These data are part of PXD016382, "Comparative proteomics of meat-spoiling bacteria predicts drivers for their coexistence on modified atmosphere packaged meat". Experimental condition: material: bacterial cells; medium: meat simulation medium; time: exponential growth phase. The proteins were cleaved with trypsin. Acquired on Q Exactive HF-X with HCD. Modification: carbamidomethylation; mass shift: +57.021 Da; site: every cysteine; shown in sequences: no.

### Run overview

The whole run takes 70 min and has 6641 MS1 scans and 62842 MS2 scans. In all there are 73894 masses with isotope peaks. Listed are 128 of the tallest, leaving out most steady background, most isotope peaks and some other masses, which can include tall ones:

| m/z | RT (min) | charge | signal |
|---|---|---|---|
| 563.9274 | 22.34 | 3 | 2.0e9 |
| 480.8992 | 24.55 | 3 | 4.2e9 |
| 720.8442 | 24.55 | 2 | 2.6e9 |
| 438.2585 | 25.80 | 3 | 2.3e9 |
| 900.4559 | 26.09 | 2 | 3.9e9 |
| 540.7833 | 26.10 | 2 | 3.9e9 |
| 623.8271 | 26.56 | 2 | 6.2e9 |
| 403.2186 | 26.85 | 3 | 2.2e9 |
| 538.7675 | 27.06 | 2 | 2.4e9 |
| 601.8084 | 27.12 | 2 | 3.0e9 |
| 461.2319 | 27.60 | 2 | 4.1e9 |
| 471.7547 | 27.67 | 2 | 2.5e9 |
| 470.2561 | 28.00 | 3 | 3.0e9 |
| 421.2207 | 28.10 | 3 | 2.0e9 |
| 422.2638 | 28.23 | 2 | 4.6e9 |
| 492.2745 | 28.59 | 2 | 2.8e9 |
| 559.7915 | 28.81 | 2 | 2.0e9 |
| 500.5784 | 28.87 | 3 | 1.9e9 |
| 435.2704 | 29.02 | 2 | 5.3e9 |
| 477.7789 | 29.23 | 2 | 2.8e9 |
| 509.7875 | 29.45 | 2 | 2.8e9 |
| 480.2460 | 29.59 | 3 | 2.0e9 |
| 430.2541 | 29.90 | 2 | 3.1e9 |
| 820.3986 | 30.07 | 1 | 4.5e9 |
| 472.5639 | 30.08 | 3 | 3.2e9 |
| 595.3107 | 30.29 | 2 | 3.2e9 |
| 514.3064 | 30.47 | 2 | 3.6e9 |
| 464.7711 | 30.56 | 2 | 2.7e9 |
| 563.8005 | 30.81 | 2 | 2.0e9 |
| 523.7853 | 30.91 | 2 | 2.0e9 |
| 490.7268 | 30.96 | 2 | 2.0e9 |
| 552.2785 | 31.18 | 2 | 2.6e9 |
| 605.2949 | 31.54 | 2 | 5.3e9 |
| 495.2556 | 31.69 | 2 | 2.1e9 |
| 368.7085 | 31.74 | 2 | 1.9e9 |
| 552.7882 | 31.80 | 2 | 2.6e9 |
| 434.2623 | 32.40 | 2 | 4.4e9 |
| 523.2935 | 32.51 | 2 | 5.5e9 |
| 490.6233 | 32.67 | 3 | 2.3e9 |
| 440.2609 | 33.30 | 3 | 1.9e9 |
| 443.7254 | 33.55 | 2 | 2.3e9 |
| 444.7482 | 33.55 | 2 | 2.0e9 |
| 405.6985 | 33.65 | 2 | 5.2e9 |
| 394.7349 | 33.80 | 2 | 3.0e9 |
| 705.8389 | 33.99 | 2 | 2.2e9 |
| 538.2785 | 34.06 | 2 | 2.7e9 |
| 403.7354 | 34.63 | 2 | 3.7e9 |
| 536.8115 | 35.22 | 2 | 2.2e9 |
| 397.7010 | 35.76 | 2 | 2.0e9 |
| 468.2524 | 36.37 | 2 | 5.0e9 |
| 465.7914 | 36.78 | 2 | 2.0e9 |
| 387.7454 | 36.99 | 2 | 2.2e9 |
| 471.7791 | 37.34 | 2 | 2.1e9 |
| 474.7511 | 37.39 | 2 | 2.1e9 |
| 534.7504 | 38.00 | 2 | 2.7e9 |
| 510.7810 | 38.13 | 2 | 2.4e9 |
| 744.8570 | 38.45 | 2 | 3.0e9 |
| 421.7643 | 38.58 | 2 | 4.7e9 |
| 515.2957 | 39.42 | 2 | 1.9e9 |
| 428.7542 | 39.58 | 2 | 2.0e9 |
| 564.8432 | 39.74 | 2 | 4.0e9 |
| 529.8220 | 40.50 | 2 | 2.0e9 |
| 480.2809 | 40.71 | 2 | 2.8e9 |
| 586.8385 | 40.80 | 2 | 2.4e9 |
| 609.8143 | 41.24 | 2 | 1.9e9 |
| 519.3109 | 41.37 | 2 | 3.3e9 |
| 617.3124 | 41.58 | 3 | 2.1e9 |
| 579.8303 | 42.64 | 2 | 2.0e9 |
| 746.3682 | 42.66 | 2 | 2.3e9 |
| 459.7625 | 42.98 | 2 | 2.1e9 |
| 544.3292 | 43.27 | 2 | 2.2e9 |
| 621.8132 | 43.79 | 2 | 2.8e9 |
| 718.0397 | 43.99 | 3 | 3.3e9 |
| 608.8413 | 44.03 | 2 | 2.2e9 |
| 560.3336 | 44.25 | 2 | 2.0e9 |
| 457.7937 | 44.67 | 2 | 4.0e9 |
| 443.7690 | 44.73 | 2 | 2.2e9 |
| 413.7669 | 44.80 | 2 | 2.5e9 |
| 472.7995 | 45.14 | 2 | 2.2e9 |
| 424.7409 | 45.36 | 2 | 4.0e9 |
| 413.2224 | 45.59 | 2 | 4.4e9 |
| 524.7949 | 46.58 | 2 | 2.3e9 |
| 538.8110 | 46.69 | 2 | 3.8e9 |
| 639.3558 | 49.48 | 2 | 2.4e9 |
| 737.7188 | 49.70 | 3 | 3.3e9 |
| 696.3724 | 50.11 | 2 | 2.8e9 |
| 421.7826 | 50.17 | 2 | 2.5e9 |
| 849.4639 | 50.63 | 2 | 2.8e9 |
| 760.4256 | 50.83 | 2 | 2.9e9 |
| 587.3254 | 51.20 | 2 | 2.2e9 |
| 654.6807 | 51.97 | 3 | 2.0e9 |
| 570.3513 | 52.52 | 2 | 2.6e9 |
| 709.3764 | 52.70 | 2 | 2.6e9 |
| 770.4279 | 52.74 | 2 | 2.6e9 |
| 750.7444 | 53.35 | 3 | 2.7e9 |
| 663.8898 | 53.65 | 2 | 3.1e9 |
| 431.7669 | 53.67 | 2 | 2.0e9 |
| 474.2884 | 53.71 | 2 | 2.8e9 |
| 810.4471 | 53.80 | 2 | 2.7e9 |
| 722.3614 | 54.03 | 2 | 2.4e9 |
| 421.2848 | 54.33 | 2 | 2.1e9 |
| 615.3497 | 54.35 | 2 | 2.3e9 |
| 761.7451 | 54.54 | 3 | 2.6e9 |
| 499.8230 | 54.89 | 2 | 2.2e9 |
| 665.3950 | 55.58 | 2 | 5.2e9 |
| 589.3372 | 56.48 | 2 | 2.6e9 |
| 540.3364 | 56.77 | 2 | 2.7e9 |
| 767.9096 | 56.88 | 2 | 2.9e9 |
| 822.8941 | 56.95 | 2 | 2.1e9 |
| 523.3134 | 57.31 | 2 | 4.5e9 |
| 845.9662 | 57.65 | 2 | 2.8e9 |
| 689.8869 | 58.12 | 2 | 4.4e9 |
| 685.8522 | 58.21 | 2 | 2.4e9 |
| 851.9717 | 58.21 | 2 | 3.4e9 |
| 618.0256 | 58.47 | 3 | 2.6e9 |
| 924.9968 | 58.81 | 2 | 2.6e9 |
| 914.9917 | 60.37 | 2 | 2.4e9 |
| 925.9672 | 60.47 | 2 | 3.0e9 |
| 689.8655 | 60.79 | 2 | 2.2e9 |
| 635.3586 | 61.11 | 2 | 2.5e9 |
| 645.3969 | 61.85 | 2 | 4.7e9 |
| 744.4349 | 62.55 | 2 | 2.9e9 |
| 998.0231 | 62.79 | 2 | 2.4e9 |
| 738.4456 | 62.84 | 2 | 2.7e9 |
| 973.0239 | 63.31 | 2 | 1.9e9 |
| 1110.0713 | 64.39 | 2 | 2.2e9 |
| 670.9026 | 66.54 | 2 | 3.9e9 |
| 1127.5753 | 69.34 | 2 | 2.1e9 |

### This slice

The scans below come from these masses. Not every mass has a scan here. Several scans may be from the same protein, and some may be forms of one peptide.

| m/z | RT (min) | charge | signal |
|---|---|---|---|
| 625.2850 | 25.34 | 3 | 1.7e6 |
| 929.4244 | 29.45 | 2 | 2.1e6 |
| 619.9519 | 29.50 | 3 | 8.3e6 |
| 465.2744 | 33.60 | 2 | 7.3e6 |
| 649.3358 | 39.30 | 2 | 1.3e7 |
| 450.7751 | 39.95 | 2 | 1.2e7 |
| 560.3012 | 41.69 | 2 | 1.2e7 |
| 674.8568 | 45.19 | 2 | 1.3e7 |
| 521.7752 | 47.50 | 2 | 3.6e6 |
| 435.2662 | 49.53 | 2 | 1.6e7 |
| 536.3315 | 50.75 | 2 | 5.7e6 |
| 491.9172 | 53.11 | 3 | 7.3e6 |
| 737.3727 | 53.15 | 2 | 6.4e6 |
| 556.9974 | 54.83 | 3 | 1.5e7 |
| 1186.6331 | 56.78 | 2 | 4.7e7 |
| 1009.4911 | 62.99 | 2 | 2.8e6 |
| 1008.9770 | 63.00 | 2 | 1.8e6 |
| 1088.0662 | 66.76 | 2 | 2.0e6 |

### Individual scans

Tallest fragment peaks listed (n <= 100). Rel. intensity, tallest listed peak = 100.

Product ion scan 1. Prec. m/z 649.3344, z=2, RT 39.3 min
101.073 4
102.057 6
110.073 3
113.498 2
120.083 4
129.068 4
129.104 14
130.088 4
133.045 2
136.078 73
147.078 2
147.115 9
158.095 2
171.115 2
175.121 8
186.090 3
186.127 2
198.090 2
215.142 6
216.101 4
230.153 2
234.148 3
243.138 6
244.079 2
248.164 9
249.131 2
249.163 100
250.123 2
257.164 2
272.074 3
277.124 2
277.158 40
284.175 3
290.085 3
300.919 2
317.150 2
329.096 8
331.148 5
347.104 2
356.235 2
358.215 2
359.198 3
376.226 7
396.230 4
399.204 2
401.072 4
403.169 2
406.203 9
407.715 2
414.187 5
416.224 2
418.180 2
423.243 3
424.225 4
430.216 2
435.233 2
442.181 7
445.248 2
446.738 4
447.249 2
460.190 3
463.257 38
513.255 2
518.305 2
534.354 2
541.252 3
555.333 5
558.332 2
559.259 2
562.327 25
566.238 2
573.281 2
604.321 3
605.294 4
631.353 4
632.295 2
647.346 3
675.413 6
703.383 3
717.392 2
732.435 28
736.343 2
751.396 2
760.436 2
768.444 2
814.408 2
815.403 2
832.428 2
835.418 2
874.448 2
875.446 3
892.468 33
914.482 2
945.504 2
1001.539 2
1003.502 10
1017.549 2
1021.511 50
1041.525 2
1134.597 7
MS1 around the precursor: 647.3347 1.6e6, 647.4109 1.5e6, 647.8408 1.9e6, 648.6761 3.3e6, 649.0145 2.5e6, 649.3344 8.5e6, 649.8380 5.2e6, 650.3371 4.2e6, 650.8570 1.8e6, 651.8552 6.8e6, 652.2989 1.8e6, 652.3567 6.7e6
Annotation: {"147.115": "y1 +K", "248.164": "y2 +T", "376.226": "y3 +Q", "463.257": "y4 +S", "562.327": "y5 +V", "675.413": "y6 +L", "732.435": "y7 +G", "892.468": "y8 +C", "446.738": "y8^2", "1021.511": "y9 +E", "1134.597": "y10 +L", "277.158": "b2 +YL", "406.203": "b3 +E", "566.238": "b4 +C", "736.343": "b6 +GL", "835.418": "b7 +V", "129.104": "y1-H2O", "130.088": "y1-NH3", "230.153": "y2-H2O", "358.215": "y3-H2O", "359.198": "y3-NH3", "445.248": "y4-H2O", "875.446": "y8-NH3", "1003.502": "y9-H2O", "249.163": "a2", "171.115": "int(GL)", "198.090": "int(SQ-H2O)", "215.142": "int(LE-CO)", "216.101": "int(SQ)", "243.138": "int(LE)", "272.074": "int(EC-H2O)", "290.085": "int(EC)", "317.150": "int(SQT)", "331.148": "int(CGL)", "403.169": "int(LEC)", "430.216": "int(CGLV)", "460.190": "int(LECG)", "101.073": "immonium Q", "102.057": "immonium E", "133.045": "immonium C(cam)", "136.078": "immonium Y"}
Plausible peptides:
* YLECGLVSQTK (0.99)
Probable second peptide in the scan: KFEQAVEAGSENVASLHK/3 at m/z 648.68, with y2 284.175, y5 555.333, b5 604.321, b6 703.383, y7 768.444, b7 832.428

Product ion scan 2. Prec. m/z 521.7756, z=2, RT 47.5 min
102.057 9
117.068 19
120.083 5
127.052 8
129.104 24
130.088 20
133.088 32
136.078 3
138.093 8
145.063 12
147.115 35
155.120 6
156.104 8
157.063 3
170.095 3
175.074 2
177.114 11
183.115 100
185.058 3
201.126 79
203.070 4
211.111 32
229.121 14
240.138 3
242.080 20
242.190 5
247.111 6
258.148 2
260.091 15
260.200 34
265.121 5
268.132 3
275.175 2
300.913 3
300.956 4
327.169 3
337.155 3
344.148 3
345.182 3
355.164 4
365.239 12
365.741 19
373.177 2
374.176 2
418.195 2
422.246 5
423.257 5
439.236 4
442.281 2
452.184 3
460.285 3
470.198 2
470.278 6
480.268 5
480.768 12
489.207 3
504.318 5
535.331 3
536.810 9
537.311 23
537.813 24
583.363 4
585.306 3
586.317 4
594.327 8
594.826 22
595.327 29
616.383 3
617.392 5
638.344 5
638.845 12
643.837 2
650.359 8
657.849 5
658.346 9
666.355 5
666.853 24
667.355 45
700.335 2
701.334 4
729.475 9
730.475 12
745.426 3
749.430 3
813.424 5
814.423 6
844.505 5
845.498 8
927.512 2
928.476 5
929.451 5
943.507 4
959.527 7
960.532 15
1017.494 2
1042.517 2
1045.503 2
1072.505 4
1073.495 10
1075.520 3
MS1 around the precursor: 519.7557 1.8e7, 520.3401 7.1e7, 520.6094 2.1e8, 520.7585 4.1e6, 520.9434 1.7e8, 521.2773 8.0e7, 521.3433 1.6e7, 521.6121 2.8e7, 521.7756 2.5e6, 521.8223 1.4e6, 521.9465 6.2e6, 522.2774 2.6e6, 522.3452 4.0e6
Annotation: {"147.115": "y1 +K", "275.175": "y2 +Q", "422.246": "y3 +F", "535.331": "y4 +I", "650.359": "y5 +D", "749.430": "y6 +V", "129.104": "y1-H2O", "130.088": "y1-NH3", "258.148": "y2-NH3", "374.176": "b3-H2O", "489.207": "b4-H2O", "102.057": "a1", "265.121": "a2", "120.083": "immonium F", "136.078": "immonium Y"}
Plausible peptides:
* EYVDIFQK at M+1 (0.90)

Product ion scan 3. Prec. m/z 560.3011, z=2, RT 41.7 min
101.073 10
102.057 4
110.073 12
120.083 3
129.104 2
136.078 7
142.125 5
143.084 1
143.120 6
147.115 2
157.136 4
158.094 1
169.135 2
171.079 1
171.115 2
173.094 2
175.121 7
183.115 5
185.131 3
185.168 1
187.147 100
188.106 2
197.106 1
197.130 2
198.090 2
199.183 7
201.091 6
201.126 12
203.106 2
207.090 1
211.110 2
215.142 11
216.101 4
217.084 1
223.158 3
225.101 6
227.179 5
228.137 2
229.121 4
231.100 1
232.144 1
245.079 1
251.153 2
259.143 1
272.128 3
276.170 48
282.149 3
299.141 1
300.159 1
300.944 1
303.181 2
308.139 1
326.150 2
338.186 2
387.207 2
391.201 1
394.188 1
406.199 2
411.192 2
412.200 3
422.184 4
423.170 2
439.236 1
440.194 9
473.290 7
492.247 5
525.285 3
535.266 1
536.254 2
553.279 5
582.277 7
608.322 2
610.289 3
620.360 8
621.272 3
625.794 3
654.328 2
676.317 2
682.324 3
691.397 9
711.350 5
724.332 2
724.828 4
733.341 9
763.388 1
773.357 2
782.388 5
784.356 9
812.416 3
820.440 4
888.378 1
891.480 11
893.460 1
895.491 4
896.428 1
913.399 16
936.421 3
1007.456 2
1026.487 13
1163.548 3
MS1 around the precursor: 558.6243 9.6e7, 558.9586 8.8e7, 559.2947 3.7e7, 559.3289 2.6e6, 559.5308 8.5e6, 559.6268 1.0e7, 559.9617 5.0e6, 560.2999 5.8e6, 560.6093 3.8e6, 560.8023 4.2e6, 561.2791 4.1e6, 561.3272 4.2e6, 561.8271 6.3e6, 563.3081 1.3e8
Annotation: {"175.121": "y1 +R", "303.181": "y2 +Q", "473.290": "y4 +GI", "620.360": "y5 +F", "691.397": "y6 +A", "820.440": "y7 +E", "891.480": "y8 +A", "229.121": "b2 +EV", "300.159": "b3 +A", "158.094": "y1-NH3", "211.110": "b2-H2O", "282.149": "b3-H2O", "411.192": "b4-H2O", "102.057": "a1", "201.126": "a2", "101.073": "immonium Q", "120.083": "immonium F"}
Plausible peptides:
* EVAEAFGIQR (0.99)

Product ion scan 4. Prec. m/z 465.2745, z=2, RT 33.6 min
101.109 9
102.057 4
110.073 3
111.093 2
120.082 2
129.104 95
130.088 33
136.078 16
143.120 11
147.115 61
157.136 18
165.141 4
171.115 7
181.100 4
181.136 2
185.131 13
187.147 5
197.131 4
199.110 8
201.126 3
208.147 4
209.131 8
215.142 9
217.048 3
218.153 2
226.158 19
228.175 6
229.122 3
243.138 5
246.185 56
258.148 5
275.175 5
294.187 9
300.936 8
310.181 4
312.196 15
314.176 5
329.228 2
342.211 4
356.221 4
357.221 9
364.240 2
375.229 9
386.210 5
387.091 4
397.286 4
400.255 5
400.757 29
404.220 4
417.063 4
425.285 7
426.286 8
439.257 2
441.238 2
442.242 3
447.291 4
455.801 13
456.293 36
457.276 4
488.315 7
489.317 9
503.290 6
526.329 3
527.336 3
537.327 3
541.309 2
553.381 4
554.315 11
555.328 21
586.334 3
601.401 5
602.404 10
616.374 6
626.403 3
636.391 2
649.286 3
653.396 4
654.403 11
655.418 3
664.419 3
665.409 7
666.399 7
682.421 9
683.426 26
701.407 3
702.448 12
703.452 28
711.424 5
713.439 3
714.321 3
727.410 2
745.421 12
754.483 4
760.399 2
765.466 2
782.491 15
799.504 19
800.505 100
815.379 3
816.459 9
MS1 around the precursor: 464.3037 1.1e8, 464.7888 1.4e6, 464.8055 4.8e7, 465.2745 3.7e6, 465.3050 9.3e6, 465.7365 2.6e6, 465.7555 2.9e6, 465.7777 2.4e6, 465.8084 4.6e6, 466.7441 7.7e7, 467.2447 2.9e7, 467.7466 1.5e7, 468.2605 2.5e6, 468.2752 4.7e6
Annotation: {"147.115": "y1 +K", "275.175": "y2 +Q", "404.220": "y3 +E", "503.290": "y4 +V", "616.374": "y5 +I", "745.421": "y6 +E", "816.459": "y7 +A", "185.131": "b2 +LA", "314.176": "b3 +E", "526.329": "b5 +IV", "129.104": "y1-H2O", "130.088": "y1-NH3", "258.148": "y2-NH3", "386.210": "y3-H2O", "727.410": "y6-H2O", "157.136": "a2", "101.109": "immonium K", "102.057": "immonium E"}
Plausible peptides:
* LAEIVEQK (0.99)
Probable second peptide in the scan: KPTLIEVK/2 at m/z 464.30, with b2 226.158, y2 246.185, y3 375.229, y4 488.315, b5 553.381, y5 601.401, b6 682.421, y6 702.448, y7 799.504

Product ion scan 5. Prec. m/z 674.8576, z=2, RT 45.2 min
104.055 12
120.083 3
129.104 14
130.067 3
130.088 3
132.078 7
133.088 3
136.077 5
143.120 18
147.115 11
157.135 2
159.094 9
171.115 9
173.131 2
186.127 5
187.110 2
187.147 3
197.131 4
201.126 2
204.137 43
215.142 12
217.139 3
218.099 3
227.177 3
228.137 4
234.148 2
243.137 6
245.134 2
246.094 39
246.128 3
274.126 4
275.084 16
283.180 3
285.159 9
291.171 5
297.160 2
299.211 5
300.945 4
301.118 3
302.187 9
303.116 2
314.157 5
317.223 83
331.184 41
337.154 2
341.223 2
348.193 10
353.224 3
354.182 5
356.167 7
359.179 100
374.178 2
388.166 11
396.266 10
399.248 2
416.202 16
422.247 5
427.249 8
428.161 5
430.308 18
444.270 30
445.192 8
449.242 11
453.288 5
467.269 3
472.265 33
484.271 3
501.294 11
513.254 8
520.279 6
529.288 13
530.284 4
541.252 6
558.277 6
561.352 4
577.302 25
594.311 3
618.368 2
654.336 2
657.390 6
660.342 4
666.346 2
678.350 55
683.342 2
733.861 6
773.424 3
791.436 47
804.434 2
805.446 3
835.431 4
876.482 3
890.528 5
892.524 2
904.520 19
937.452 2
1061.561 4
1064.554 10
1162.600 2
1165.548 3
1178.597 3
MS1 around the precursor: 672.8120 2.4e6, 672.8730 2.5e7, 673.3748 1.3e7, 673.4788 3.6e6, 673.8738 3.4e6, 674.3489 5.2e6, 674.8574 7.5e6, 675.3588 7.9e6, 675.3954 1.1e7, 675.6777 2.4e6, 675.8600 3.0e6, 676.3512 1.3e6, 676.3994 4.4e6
Annotation: {"147.115": "y1 +K", "204.137": "y2 +G", "291.171": "y3 +S", "348.193": "y4 +G", "449.242": "y5 +T", "520.279": "y6 +A", "577.302": "y7 +G", "678.350": "y8 +T", "791.436": "y9 +I", "904.520": "y10 +L", "1064.554": "y11 +C", "1178.597": "y12 +N", "171.115": "b2 +GL", "285.159": "b3 +N", "445.192": "b4 +C", "558.277": "b5 +L", "129.104": "y1-H2O", "130.088": "y1-NH3", "186.127": "y2-H2O", "187.110": "y2-NH3", "660.342": "y8-H2O", "773.424": "y9-H2O", "428.161": "b4-NH3", "541.252": "b5-NH3", "654.336": "b6-NH3", "143.120": "a2", "530.284": "a5", "666.346": "precursor-NH3^2"}
Plausible peptides:
* GLNCLITGATGSGK (0.99)

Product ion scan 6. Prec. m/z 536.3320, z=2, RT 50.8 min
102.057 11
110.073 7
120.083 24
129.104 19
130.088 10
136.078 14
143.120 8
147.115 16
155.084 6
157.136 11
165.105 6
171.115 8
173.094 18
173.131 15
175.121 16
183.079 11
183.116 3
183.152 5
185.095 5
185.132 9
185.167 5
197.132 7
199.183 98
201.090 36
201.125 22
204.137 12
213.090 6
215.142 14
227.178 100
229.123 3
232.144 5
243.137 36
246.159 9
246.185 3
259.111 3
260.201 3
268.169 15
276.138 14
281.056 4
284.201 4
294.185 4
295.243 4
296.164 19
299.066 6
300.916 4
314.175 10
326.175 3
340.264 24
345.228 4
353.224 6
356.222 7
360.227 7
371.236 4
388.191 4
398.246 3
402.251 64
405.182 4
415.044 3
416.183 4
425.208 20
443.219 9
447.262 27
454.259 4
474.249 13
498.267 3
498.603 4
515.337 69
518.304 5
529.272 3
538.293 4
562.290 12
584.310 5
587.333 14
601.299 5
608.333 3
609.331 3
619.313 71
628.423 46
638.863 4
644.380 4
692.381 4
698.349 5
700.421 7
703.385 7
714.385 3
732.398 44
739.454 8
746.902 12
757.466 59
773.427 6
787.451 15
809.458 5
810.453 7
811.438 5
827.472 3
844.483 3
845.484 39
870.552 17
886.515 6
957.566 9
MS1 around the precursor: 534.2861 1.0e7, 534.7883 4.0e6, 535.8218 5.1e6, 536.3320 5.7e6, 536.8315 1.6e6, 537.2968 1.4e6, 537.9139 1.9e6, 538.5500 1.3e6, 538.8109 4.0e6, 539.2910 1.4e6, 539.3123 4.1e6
Annotation: {"175.121": "y1 +R", "474.249": "y4 +ANN", "587.333": "y5 +L", "700.421": "y6 +L", "787.451": "y7 +S", "957.566": "y9 +GL", "171.115": "b2 +IG", "284.201": "b3 +L", "371.236": "b4 +S", "353.224": "b4-H2O", "143.120": "a2"}
Plausible peptides:
* IGLSLLANNR at M+1 (0.85)
* anything else (0.15)

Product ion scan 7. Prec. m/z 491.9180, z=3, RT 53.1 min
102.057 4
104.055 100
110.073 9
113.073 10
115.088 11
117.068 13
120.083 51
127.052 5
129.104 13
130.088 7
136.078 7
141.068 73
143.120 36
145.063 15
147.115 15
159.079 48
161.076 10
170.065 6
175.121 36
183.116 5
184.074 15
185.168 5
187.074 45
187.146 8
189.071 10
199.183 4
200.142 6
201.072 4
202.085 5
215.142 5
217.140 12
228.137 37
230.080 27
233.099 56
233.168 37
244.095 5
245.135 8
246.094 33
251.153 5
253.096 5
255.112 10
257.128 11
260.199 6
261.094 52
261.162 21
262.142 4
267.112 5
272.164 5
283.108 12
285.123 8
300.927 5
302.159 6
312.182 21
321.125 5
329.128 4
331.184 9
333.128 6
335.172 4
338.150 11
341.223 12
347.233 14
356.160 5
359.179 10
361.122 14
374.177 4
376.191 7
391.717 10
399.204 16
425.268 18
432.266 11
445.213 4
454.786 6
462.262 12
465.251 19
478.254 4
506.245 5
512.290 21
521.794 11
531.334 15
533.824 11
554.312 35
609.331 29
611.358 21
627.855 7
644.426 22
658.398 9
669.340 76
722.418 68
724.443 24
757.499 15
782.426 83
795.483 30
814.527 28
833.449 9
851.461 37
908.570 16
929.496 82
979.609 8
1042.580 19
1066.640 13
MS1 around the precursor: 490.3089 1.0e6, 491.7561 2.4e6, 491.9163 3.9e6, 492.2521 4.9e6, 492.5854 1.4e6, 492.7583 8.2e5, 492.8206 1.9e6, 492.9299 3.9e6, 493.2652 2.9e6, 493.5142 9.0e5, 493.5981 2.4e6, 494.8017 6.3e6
Annotation: {"175.121": "y1 +R", "312.182": "y2 +H", "425.268": "y3 +I", "554.312": "y4 +E", "669.340": "y5 +D", "335.172": "y5^2", "782.426": "y6 +L", "391.717": "y6^2", "929.496": "y7 +F", "465.251": "y7^2", "1042.580": "y8 +L", "521.794": "y8^2", "187.074": "b2 +AD", "244.095": "b3 +G", "283.108": "b4-H2O", "159.079": "a2", "230.080": "int(DGG)", "246.094": "int(GGM)", "302.159": "int(GML)", "359.179": "int(GGML)", "361.122": "int(DGGM)", "376.191": "int(FLD)", "102.057": "immonium E", "104.055": "immonium M", "110.073": "immonium H", "120.083": "immonium F"}
Plausible peptides:
* ADGGMLFLDEIHR (0.99)

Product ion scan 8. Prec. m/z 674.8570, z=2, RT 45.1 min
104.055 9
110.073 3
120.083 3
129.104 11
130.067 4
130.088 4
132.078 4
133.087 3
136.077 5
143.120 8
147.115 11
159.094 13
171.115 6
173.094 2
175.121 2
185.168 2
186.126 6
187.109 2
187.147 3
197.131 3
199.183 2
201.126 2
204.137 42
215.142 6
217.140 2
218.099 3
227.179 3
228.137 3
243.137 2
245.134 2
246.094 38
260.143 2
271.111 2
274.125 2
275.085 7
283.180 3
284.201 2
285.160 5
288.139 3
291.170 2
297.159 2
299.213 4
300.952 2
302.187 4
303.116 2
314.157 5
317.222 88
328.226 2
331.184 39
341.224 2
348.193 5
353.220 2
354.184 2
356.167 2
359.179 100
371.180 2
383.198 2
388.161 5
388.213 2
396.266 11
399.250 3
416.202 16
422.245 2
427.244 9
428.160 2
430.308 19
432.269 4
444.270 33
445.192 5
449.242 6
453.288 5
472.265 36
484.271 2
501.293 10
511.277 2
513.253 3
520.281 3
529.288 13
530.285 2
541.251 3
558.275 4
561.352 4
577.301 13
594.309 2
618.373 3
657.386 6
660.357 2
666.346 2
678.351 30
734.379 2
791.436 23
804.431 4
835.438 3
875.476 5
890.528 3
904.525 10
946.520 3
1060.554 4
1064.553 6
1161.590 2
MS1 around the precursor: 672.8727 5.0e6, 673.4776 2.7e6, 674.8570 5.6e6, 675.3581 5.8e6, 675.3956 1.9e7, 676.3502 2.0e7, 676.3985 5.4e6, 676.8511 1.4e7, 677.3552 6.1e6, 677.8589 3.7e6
Same precursor as scan 5 and at about the same time. Shared peaks include scan 5's y4, y5, y6, y7, y8, y9, y10 and y11.
Annotation: {"147.115": "y1 +K", "204.137": "y2 +G", "291.170": "y3 +S", "348.193": "y4 +G", "449.242": "y5 +T", "520.281": "y6 +A", "577.301": "y7 +G", "678.351": "y8 +T", "791.436": "y9 +I", "904.525": "y10 +L", "1064.553": "y11 +C", "171.115": "b2 +GL", "285.160": "b3 +N", "445.192": "b4 +C", "558.275": "b5 +L", "129.104": "y1-H2O", "130.088": "y1-NH3", "186.126": "y2-H2O", "187.109": "y2-NH3", "541.251": "b5-NH3", "143.120": "a2", "530.285": "a5", "666.346": "precursor-NH3^2", "328.226": "int(LIT)"}
Plausible peptides:
* GLNCLITGATGSGK (0.99)
Probable second peptide in the scan: WTNAAGESVWVK/2 at m/z 674.35, with b2 288.139, y3 432.269, y5 618.373, y7 804.431, y8 875.476, y10 1060.554

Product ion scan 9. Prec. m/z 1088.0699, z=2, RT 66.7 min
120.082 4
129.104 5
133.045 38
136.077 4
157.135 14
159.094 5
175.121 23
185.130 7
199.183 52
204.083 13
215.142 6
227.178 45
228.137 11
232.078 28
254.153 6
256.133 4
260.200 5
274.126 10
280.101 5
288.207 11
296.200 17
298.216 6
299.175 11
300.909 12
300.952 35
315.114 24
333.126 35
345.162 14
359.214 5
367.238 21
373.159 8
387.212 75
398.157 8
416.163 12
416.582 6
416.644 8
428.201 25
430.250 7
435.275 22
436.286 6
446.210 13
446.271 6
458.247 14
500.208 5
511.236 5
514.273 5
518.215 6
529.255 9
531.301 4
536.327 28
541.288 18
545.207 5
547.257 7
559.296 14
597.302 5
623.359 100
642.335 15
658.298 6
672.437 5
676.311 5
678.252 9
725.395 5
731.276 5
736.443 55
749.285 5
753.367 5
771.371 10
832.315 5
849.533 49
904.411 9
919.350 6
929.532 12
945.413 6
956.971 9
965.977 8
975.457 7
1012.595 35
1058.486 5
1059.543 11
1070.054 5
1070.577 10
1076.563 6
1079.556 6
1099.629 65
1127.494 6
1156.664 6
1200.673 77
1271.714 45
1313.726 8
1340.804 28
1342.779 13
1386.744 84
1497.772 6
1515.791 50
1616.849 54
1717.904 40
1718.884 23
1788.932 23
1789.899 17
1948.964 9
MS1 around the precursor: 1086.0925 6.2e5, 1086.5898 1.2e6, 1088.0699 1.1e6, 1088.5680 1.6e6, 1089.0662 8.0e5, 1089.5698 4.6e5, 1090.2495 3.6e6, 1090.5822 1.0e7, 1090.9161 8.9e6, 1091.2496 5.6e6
Annotation: {"175.121": "y1 +R", "288.207": "y2 +I", "435.275": "y3 +F", "536.327": "y4 +T", "623.359": "y5 +S", "736.443": "y6 +L", "849.533": "y7 +L", "1012.595": "y8 +Y", "1099.629": "y9 +S", "1200.673": "y10 +T", "1271.714": "y11 +A", "1386.744": "y12 +D", "1515.791": "y13 +E", "1616.849": "y14 +T", "1717.904": "y15 +T", "1788.932": "y16 +A", "1948.964": "y17 +C", "227.178": "b2 +II", "387.212": "b3 +C", "458.247": "b4 +A", "559.296": "b5 +T", "904.411": "b8 +TED", "975.457": "b9 +A", "1497.772": "y13-H2O", "965.977": "y17-H2O^2", "541.288": "b5-H2O", "642.335": "b6-H2O", "771.371": "b7-H2O", "1058.486": "b10-H2O", "199.183": "a2", "359.214": "a3", "531.301": "a5", "1079.556": "precursor-NH3^2", "204.083": "int(CA-CO)", "232.078": "int(CA)", "274.126": "int(IC)", "315.114": "int(CAT-H2O)", "333.126": "int(CAT)", "345.162": "int(ICA)", "446.210": "int(ICAT)", "120.082": "immonium F", "133.045": "immonium C(cam)", "136.077": "immonium Y"}
Plausible peptides:
* IICATTEDATSYLLSTFIR (0.99)

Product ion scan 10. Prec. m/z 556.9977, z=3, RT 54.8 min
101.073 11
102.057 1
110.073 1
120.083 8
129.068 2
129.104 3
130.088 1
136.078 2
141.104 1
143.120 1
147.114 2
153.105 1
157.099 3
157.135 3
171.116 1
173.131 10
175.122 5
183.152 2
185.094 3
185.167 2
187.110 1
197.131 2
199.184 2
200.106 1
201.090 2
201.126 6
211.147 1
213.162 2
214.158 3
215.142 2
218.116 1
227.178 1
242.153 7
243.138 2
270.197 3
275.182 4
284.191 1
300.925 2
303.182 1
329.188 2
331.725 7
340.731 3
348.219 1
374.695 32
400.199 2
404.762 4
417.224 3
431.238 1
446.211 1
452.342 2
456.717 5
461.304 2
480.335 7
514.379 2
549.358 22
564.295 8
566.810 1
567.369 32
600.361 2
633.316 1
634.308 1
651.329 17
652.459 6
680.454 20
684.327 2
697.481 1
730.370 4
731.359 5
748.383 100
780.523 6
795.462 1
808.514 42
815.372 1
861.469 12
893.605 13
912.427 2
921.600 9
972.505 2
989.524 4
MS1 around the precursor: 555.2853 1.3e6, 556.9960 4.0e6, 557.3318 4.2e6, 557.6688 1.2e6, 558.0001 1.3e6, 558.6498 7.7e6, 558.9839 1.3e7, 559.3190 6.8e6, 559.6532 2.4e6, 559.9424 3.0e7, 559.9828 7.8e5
Annotation: {"175.122": "y1 +R", "303.182": "y2 +Q", "417.224": "y3 +N", "564.295": "y4 +F", "651.329": "y5 +S", "748.383": "y6 +P", "374.695": "y6^2", "861.469": "y7 +L", "431.238": "y7^2", "989.524": "y8 +Q", "270.197": "b2 +RI", "480.335": "b4 +PI", "567.369": "b5 +S", "284.191": "b5^2", "680.454": "b6 +I", "340.731": "b6^2", "808.514": "b7 +Q", "404.762": "b7^2", "921.600": "b8 +L", "461.304": "b8^2", "400.199": "y3-NH3", "633.316": "y5-H2O", "634.308": "y5-NH3", "730.370": "y6-H2O", "731.359": "y6-NH3", "972.505": "y8-NH3", "549.358": "b5-H2O", "275.182": "b5-H2O^2", "331.725": "b6-H2O^2", "452.342": "a4", "652.459": "a6", "780.523": "a7", "893.605": "a8", "157.099": "int(PS-CO)", "173.131": "int(IS-CO)", "183.152": "int(IP-CO)", "185.094": "int(PS)", "201.126": "int(IS)", "211.147": "int(IP)", "214.158": "int(IQ-CO)", "242.153": "int(IQ)", "329.188": "int(SIQ)", "446.211": "int(PSFN)", "101.073": "immonium Q", "120.083": "immonium F"}
Plausible peptides:
* RIPISIQLPSFNQR (0.99)

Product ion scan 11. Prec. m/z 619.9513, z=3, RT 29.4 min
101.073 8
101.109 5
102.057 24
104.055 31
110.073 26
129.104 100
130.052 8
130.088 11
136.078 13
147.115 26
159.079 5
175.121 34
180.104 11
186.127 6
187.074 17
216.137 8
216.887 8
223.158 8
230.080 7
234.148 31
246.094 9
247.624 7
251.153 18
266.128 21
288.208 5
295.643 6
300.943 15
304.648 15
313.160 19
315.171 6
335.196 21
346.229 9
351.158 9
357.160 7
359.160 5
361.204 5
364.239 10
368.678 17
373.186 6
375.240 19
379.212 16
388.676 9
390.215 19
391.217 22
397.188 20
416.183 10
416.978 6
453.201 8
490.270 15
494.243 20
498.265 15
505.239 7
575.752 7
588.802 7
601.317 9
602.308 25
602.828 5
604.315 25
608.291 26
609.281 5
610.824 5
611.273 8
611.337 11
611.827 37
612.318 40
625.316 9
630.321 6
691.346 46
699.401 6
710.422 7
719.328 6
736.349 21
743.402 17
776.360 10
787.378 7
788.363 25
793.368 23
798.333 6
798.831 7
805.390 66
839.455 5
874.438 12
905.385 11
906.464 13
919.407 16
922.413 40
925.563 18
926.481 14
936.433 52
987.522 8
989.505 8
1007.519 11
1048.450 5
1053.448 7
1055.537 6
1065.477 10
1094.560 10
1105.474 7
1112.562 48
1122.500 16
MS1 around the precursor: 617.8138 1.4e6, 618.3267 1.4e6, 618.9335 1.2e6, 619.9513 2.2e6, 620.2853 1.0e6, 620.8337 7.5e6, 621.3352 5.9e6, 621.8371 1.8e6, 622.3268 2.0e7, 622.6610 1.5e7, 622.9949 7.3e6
Annotation: {"175.121": "y1 +R", "288.208": "y2 +I", "375.240": "y3 +S", "490.270": "y4 +D", "604.315": "y5 +N", "691.346": "y6 +S", "805.390": "y7 +N", "936.433": "y8 +M", "1065.477": "y9 +E", "1122.500": "y10 +G", "266.128": "b2 +HQ", "379.212": "b3 +L", "494.243": "b4 +D", "247.624": "b4^2", "608.291": "b5 +N", "304.648": "b5^2", "736.349": "b6 +Q", "368.678": "b6^2", "793.368": "b7 +G", "397.188": "b7^2", "922.413": "b8 +E", "1053.448": "b9 +M", "787.378": "y7-H2O", "788.363": "y7-NH3", "919.407": "y8-NH3", "1048.450": "y9-NH3", "1105.474": "y10-NH3", "361.204": "b3-H2O", "295.643": "b5-H2O^2", "388.676": "b7-NH3^2", "905.385": "b8-NH3", "453.201": "b8-NH3^2", "159.079": "int(GE-CO)", "187.074": "int(GE)", "230.080": "int(DN)", "246.094": "int(MN)", "101.073": "immonium Q", "102.057": "immonium E", "104.055": "immonium M", "110.073": "immonium H"}
Plausible peptides:
* HQLDNQGEMNSNDSIR (0.99)
Probable second peptide in the scan: KGESEVLYTSK/2 at m/z 620.83, with y1 147.115, b2 186.127, y2 234.148, b3 315.171, y3 335.196, y4 498.265, b6 630.321, y6 710.422, b7 743.402, b8 906.464, b9 1007.519, y9 1055.537, y10 1112.562

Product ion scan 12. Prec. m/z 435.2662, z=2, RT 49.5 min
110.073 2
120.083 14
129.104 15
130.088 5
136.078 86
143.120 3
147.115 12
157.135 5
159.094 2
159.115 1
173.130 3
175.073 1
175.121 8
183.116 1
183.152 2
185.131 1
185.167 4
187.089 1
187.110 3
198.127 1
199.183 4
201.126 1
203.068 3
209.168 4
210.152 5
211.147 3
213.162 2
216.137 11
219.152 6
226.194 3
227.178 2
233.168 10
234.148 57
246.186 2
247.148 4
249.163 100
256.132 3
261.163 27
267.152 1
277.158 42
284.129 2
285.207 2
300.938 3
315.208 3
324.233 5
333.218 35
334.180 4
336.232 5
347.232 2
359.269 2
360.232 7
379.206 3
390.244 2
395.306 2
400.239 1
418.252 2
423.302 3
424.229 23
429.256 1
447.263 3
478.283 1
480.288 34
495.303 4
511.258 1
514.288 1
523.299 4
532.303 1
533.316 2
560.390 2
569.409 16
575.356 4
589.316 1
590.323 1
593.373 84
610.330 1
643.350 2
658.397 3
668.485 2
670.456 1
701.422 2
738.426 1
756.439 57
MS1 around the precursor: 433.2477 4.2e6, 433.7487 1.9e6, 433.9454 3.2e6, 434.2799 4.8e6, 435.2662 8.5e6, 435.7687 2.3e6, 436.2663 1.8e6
Annotation: {"147.115": "y1 +K", "234.148": "y2 +S", "333.218": "y3 +V", "480.288": "y4 +F", "593.373": "y5 +L", "756.439": "y6 +Y", "277.158": "b2 +IY", "390.244": "b3 +L", "129.104": "y1-H2O", "130.088": "y1-NH3", "216.137": "y2-H2O", "315.208": "y3-H2O", "738.426": "y6-H2O", "249.163": "a2", "159.115": "int(VS-CO)", "187.110": "int(VS)", "219.152": "int(FV-CO)", "233.168": "int(LF-CO)", "247.148": "int(FV)", "261.163": "int(LF)", "334.180": "int(FVS)", "360.232": "int(LFV)", "424.229": "int(YLF)", "447.263": "int(LFVS)", "523.299": "int(YLFV)", "120.083": "immonium F", "136.078": "immonium Y"}
Plausible peptides:
* IYLFVSK (0.99)

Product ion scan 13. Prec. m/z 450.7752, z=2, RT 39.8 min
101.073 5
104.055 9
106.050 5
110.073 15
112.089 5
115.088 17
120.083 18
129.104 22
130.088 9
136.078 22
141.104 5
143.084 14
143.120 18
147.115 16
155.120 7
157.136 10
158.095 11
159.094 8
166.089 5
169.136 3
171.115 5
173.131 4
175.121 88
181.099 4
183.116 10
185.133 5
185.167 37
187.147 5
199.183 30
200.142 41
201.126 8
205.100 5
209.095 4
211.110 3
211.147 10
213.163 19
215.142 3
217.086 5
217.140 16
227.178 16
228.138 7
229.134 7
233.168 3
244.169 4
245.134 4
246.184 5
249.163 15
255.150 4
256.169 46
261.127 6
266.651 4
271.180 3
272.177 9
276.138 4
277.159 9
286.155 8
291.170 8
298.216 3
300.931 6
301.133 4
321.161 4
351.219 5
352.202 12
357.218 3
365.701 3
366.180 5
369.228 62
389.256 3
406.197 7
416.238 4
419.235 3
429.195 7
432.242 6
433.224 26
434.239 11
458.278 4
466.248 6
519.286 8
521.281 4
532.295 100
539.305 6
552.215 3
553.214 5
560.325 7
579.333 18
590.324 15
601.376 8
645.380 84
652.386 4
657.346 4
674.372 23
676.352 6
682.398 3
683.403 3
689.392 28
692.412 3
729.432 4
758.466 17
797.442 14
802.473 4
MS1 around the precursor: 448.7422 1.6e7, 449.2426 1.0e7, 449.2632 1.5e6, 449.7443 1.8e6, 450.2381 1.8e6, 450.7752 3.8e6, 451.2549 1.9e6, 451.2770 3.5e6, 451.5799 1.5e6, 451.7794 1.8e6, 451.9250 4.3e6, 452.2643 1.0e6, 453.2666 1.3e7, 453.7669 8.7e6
Annotation: {"175.121": "y1 +R", "272.177": "y2 +P", "369.228": "y3 +P", "532.295": "y4 +Y", "266.651": "y4^2", "645.380": "y5 +L", "758.466": "y6 +I", "143.084": "b2 +AA", "256.169": "b3 +I", "158.095": "y1-NH3", "255.150": "y2-NH3", "351.219": "y3-H2O", "352.202": "y3-NH3", "115.088": "a2", "298.216": "int(AIL)", "112.089": "immonium R-NH3", "136.078": "immonium Y"}
Plausible peptides:
* AAILYPPR (0.95)
Probable second peptide in the scan: VLVAIDGSK/2 at m/z 451.28, with y1 147.115, b2 213.163, y3 291.170, y4 406.197, y5 519.286, y6 590.324, y7 689.392, y8 802.473

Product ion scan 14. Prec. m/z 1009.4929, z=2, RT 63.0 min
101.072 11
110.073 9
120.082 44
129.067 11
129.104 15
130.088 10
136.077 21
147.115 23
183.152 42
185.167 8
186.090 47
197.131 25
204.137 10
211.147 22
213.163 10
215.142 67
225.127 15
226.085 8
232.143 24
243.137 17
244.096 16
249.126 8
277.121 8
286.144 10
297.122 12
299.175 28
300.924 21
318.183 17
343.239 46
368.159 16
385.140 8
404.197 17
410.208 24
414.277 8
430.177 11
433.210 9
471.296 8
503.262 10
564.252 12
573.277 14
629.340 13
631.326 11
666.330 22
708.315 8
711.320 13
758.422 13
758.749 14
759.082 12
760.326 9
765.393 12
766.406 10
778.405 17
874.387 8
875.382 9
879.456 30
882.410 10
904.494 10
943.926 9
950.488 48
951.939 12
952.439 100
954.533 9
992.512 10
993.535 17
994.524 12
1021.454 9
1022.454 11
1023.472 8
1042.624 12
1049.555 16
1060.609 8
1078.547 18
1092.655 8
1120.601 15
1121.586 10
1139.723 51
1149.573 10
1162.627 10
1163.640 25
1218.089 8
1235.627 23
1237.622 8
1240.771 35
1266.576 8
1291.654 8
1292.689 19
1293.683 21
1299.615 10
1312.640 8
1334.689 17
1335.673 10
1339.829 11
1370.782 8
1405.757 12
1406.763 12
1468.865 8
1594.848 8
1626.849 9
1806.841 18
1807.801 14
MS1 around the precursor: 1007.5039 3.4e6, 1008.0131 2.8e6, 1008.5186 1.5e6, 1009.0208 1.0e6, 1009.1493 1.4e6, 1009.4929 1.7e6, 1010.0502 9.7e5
Annotation: {"147.115": "y1 +K", "204.137": "y2 +G", "318.183": "y3 +N", "433.210": "y4 +D", "564.252": "y5 +M", "711.320": "y6 +F", "874.387": "y7 +Y", "1021.454": "y8 +F", "951.939": "y16^2", "211.147": "b2 +LP", "882.410": "b8", "129.104": "y1-H2O", "130.088": "y1-NH3", "183.152": "a2", "101.072": "immonium Q", "120.082": "immonium F", "136.077": "immonium Y", "875.382": "y7 M+1", "952.439": "y16^2 M+1", "1022.454": "y8 M+1"}
Plausible peptides:
* LPPEGQEMIFYFMDNGK at M+2 (0.90)

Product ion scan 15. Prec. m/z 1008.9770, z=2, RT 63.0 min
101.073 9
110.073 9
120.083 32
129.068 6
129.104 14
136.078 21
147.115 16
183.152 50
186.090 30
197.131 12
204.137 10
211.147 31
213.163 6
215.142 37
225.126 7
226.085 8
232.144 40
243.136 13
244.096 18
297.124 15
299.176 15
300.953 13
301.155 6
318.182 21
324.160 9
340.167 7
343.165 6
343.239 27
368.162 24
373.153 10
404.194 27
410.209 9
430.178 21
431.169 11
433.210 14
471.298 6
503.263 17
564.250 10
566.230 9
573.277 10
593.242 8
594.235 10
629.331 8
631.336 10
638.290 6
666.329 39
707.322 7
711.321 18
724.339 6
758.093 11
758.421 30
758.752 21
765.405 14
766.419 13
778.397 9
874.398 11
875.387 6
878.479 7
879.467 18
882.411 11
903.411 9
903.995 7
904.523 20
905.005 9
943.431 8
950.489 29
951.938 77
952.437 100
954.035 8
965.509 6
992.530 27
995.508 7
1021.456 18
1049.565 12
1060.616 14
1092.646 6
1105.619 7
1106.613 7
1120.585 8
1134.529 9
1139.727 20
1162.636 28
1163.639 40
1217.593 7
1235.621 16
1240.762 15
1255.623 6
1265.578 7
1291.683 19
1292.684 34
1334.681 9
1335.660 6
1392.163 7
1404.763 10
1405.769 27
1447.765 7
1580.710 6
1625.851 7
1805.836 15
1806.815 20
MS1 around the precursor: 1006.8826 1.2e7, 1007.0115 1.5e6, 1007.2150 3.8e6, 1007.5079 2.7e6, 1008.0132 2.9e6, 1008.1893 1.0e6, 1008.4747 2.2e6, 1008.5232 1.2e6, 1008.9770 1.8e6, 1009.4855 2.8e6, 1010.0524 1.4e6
Annotation: {"147.115": "y1 +K", "204.137": "y2 +G", "318.182": "y3 +N", "433.210": "y4 +D", "564.250": "y5 +M", "711.321": "y6 +F", "874.398": "y7 +Y", "1021.456": "y8 +F", "1134.529": "y9 +I", "1265.578": "y10 +M", "903.411": "y15^2", "951.938": "y16^2 +P", "211.147": "b2 +LP", "882.411": "b8", "995.508": "b9 +I", "129.104": "y1-H2O", "301.155": "y3-NH3", "943.431": "y16-NH3^2", "183.152": "a2", "324.160": "int(PPE)", "638.290": "int(PPEGQE)", "101.073": "immonium Q", "120.083": "immonium F", "136.078": "immonium Y", "952.437": "y16^2 M+1"}
Plausible peptides:
* LPPEGQEMIFYFMDNGK at M+1 (0.99)

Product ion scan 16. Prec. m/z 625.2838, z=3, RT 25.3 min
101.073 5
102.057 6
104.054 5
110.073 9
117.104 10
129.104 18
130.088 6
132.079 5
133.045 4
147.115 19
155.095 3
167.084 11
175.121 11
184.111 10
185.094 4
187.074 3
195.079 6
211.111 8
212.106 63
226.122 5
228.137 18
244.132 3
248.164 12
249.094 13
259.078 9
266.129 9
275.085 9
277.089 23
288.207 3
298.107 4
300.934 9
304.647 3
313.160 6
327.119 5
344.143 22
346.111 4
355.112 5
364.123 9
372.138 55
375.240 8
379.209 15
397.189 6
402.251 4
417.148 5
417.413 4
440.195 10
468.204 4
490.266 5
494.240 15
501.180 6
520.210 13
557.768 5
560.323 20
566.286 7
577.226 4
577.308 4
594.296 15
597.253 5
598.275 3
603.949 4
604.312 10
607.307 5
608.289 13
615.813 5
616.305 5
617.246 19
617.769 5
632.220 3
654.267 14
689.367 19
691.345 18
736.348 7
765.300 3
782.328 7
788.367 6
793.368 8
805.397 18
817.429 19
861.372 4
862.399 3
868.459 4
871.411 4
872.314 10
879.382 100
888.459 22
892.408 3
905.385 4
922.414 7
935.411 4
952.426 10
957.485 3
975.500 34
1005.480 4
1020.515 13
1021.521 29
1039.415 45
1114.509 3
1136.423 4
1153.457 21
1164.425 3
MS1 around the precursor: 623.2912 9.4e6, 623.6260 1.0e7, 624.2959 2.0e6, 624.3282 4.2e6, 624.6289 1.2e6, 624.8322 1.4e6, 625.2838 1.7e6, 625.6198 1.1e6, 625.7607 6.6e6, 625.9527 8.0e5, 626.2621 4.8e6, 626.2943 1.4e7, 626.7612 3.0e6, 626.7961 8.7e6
Compared with scan 11, this peptide measures about 16.00 Da heavier. Recurring here: scan 11's b8, y1, y2, y3, y4, y5, y6 and y7. Moved by the same mass: that scan's y8 to 952.426.
Annotation: {"175.121": "y1 +R", "288.207": "y2 +I", "375.240": "y3 +S", "490.266": "y4 +D", "604.312": "y5 +N", "691.345": "y6 +S", "805.397": "y7 +N", "952.426": "y8 +M[+15.9949]", "266.129": "b2 +HQ", "494.240": "b4 +LD", "608.289": "b5 +N", "304.647": "b5^2", "736.348": "b6 +Q", "793.368": "b7 +G", "397.189": "b7^2", "922.414": "b8 +E", "788.367": "y7-NH3", "935.411": "y8-NH3", "468.204": "y8-NH3^2", "905.385": "b8-NH3", "603.949": "precursor-CH4SO^3", "101.073": "immonium Q", "102.057": "immonium E", "104.054": "immonium M", "110.073": "immonium H"}
Plausible peptides:
* HQLDNQGEM[+15.9949]NSNDSIR (0.99)

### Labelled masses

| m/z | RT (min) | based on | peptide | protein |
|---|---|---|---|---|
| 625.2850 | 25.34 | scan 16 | HQLDNQGEM[+15.9949]NSNDSIR | DNA translocase FtsK (A0AAW9JSU8) |
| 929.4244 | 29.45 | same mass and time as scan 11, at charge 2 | HQLDNQGEMNSNDSIR | DNA translocase FtsK (A0AAW9JSU8) |
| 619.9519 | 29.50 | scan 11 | HQLDNQGEMNSNDSIR | DNA translocase FtsK (A0AAW9JSU8) |
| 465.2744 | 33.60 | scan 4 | LAEIVEQK | DNA translocase FtsK (A0AAW9JSU8) |
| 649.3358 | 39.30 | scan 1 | YLECGLVSQTK | DNA translocase FtsK (A0AAW9JSU8) |
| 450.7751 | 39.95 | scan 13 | AAILYPPR | DNA translocase FtsK (A0AAW9JSU8) |
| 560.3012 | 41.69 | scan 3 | EVAEAFGIQR | DNA translocase FtsK (A0AAW9JSU8) |
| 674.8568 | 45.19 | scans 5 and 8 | GLNCLITGATGSGK | DNA translocase FtsK (A0AAW9JSU8) |
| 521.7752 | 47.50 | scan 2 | EYVDIFQK at M+1 | DNA translocase FtsK (A0AAW9JSU8) |
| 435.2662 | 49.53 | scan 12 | IYLFVSK | DNA translocase FtsK (A0AAW9JSU8) |
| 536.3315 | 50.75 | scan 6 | IGLSLLANNR at M+1 | DNA translocase FtsK (A0AAW9JSU8) |
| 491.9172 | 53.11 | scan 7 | ADGGMLFLDEIHR | DNA translocase FtsK (A0AAW9JSU8) |
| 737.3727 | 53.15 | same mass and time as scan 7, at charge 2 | ADGGMLFLDEIHR | DNA translocase FtsK (A0AAW9JSU8) |
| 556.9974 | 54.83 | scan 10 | RIPISIQLPSFNQR | DNA translocase FtsK (A0AAW9JSU8) |
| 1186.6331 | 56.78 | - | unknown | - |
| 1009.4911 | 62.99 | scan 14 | LPPEGQEMIFYFMDNGK at M+2 | DNA translocase FtsK (A0AAW9JSU8) |
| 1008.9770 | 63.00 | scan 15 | LPPEGQEMIFYFMDNGK at M+1 | DNA translocase FtsK (A0AAW9JSU8) |
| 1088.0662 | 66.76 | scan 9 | IICATTEDATSYLLSTFIR | DNA translocase FtsK (A0AAW9JSU8) |

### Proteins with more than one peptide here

- Scans 1, 2, 3, 4, 5, 6, 7, 8, 9, 10, 11, 12, 13, 14, 15 and 16: 13 peptides of DNA translocase FtsK (RAK27_14605, A0AAW9JSU8). These scans cover residues 7-13, 33-42, 68-78, 94-101, 118-139, 203-232, 249-281, 361-370, 456-463 and 502-517 of its 936 residues.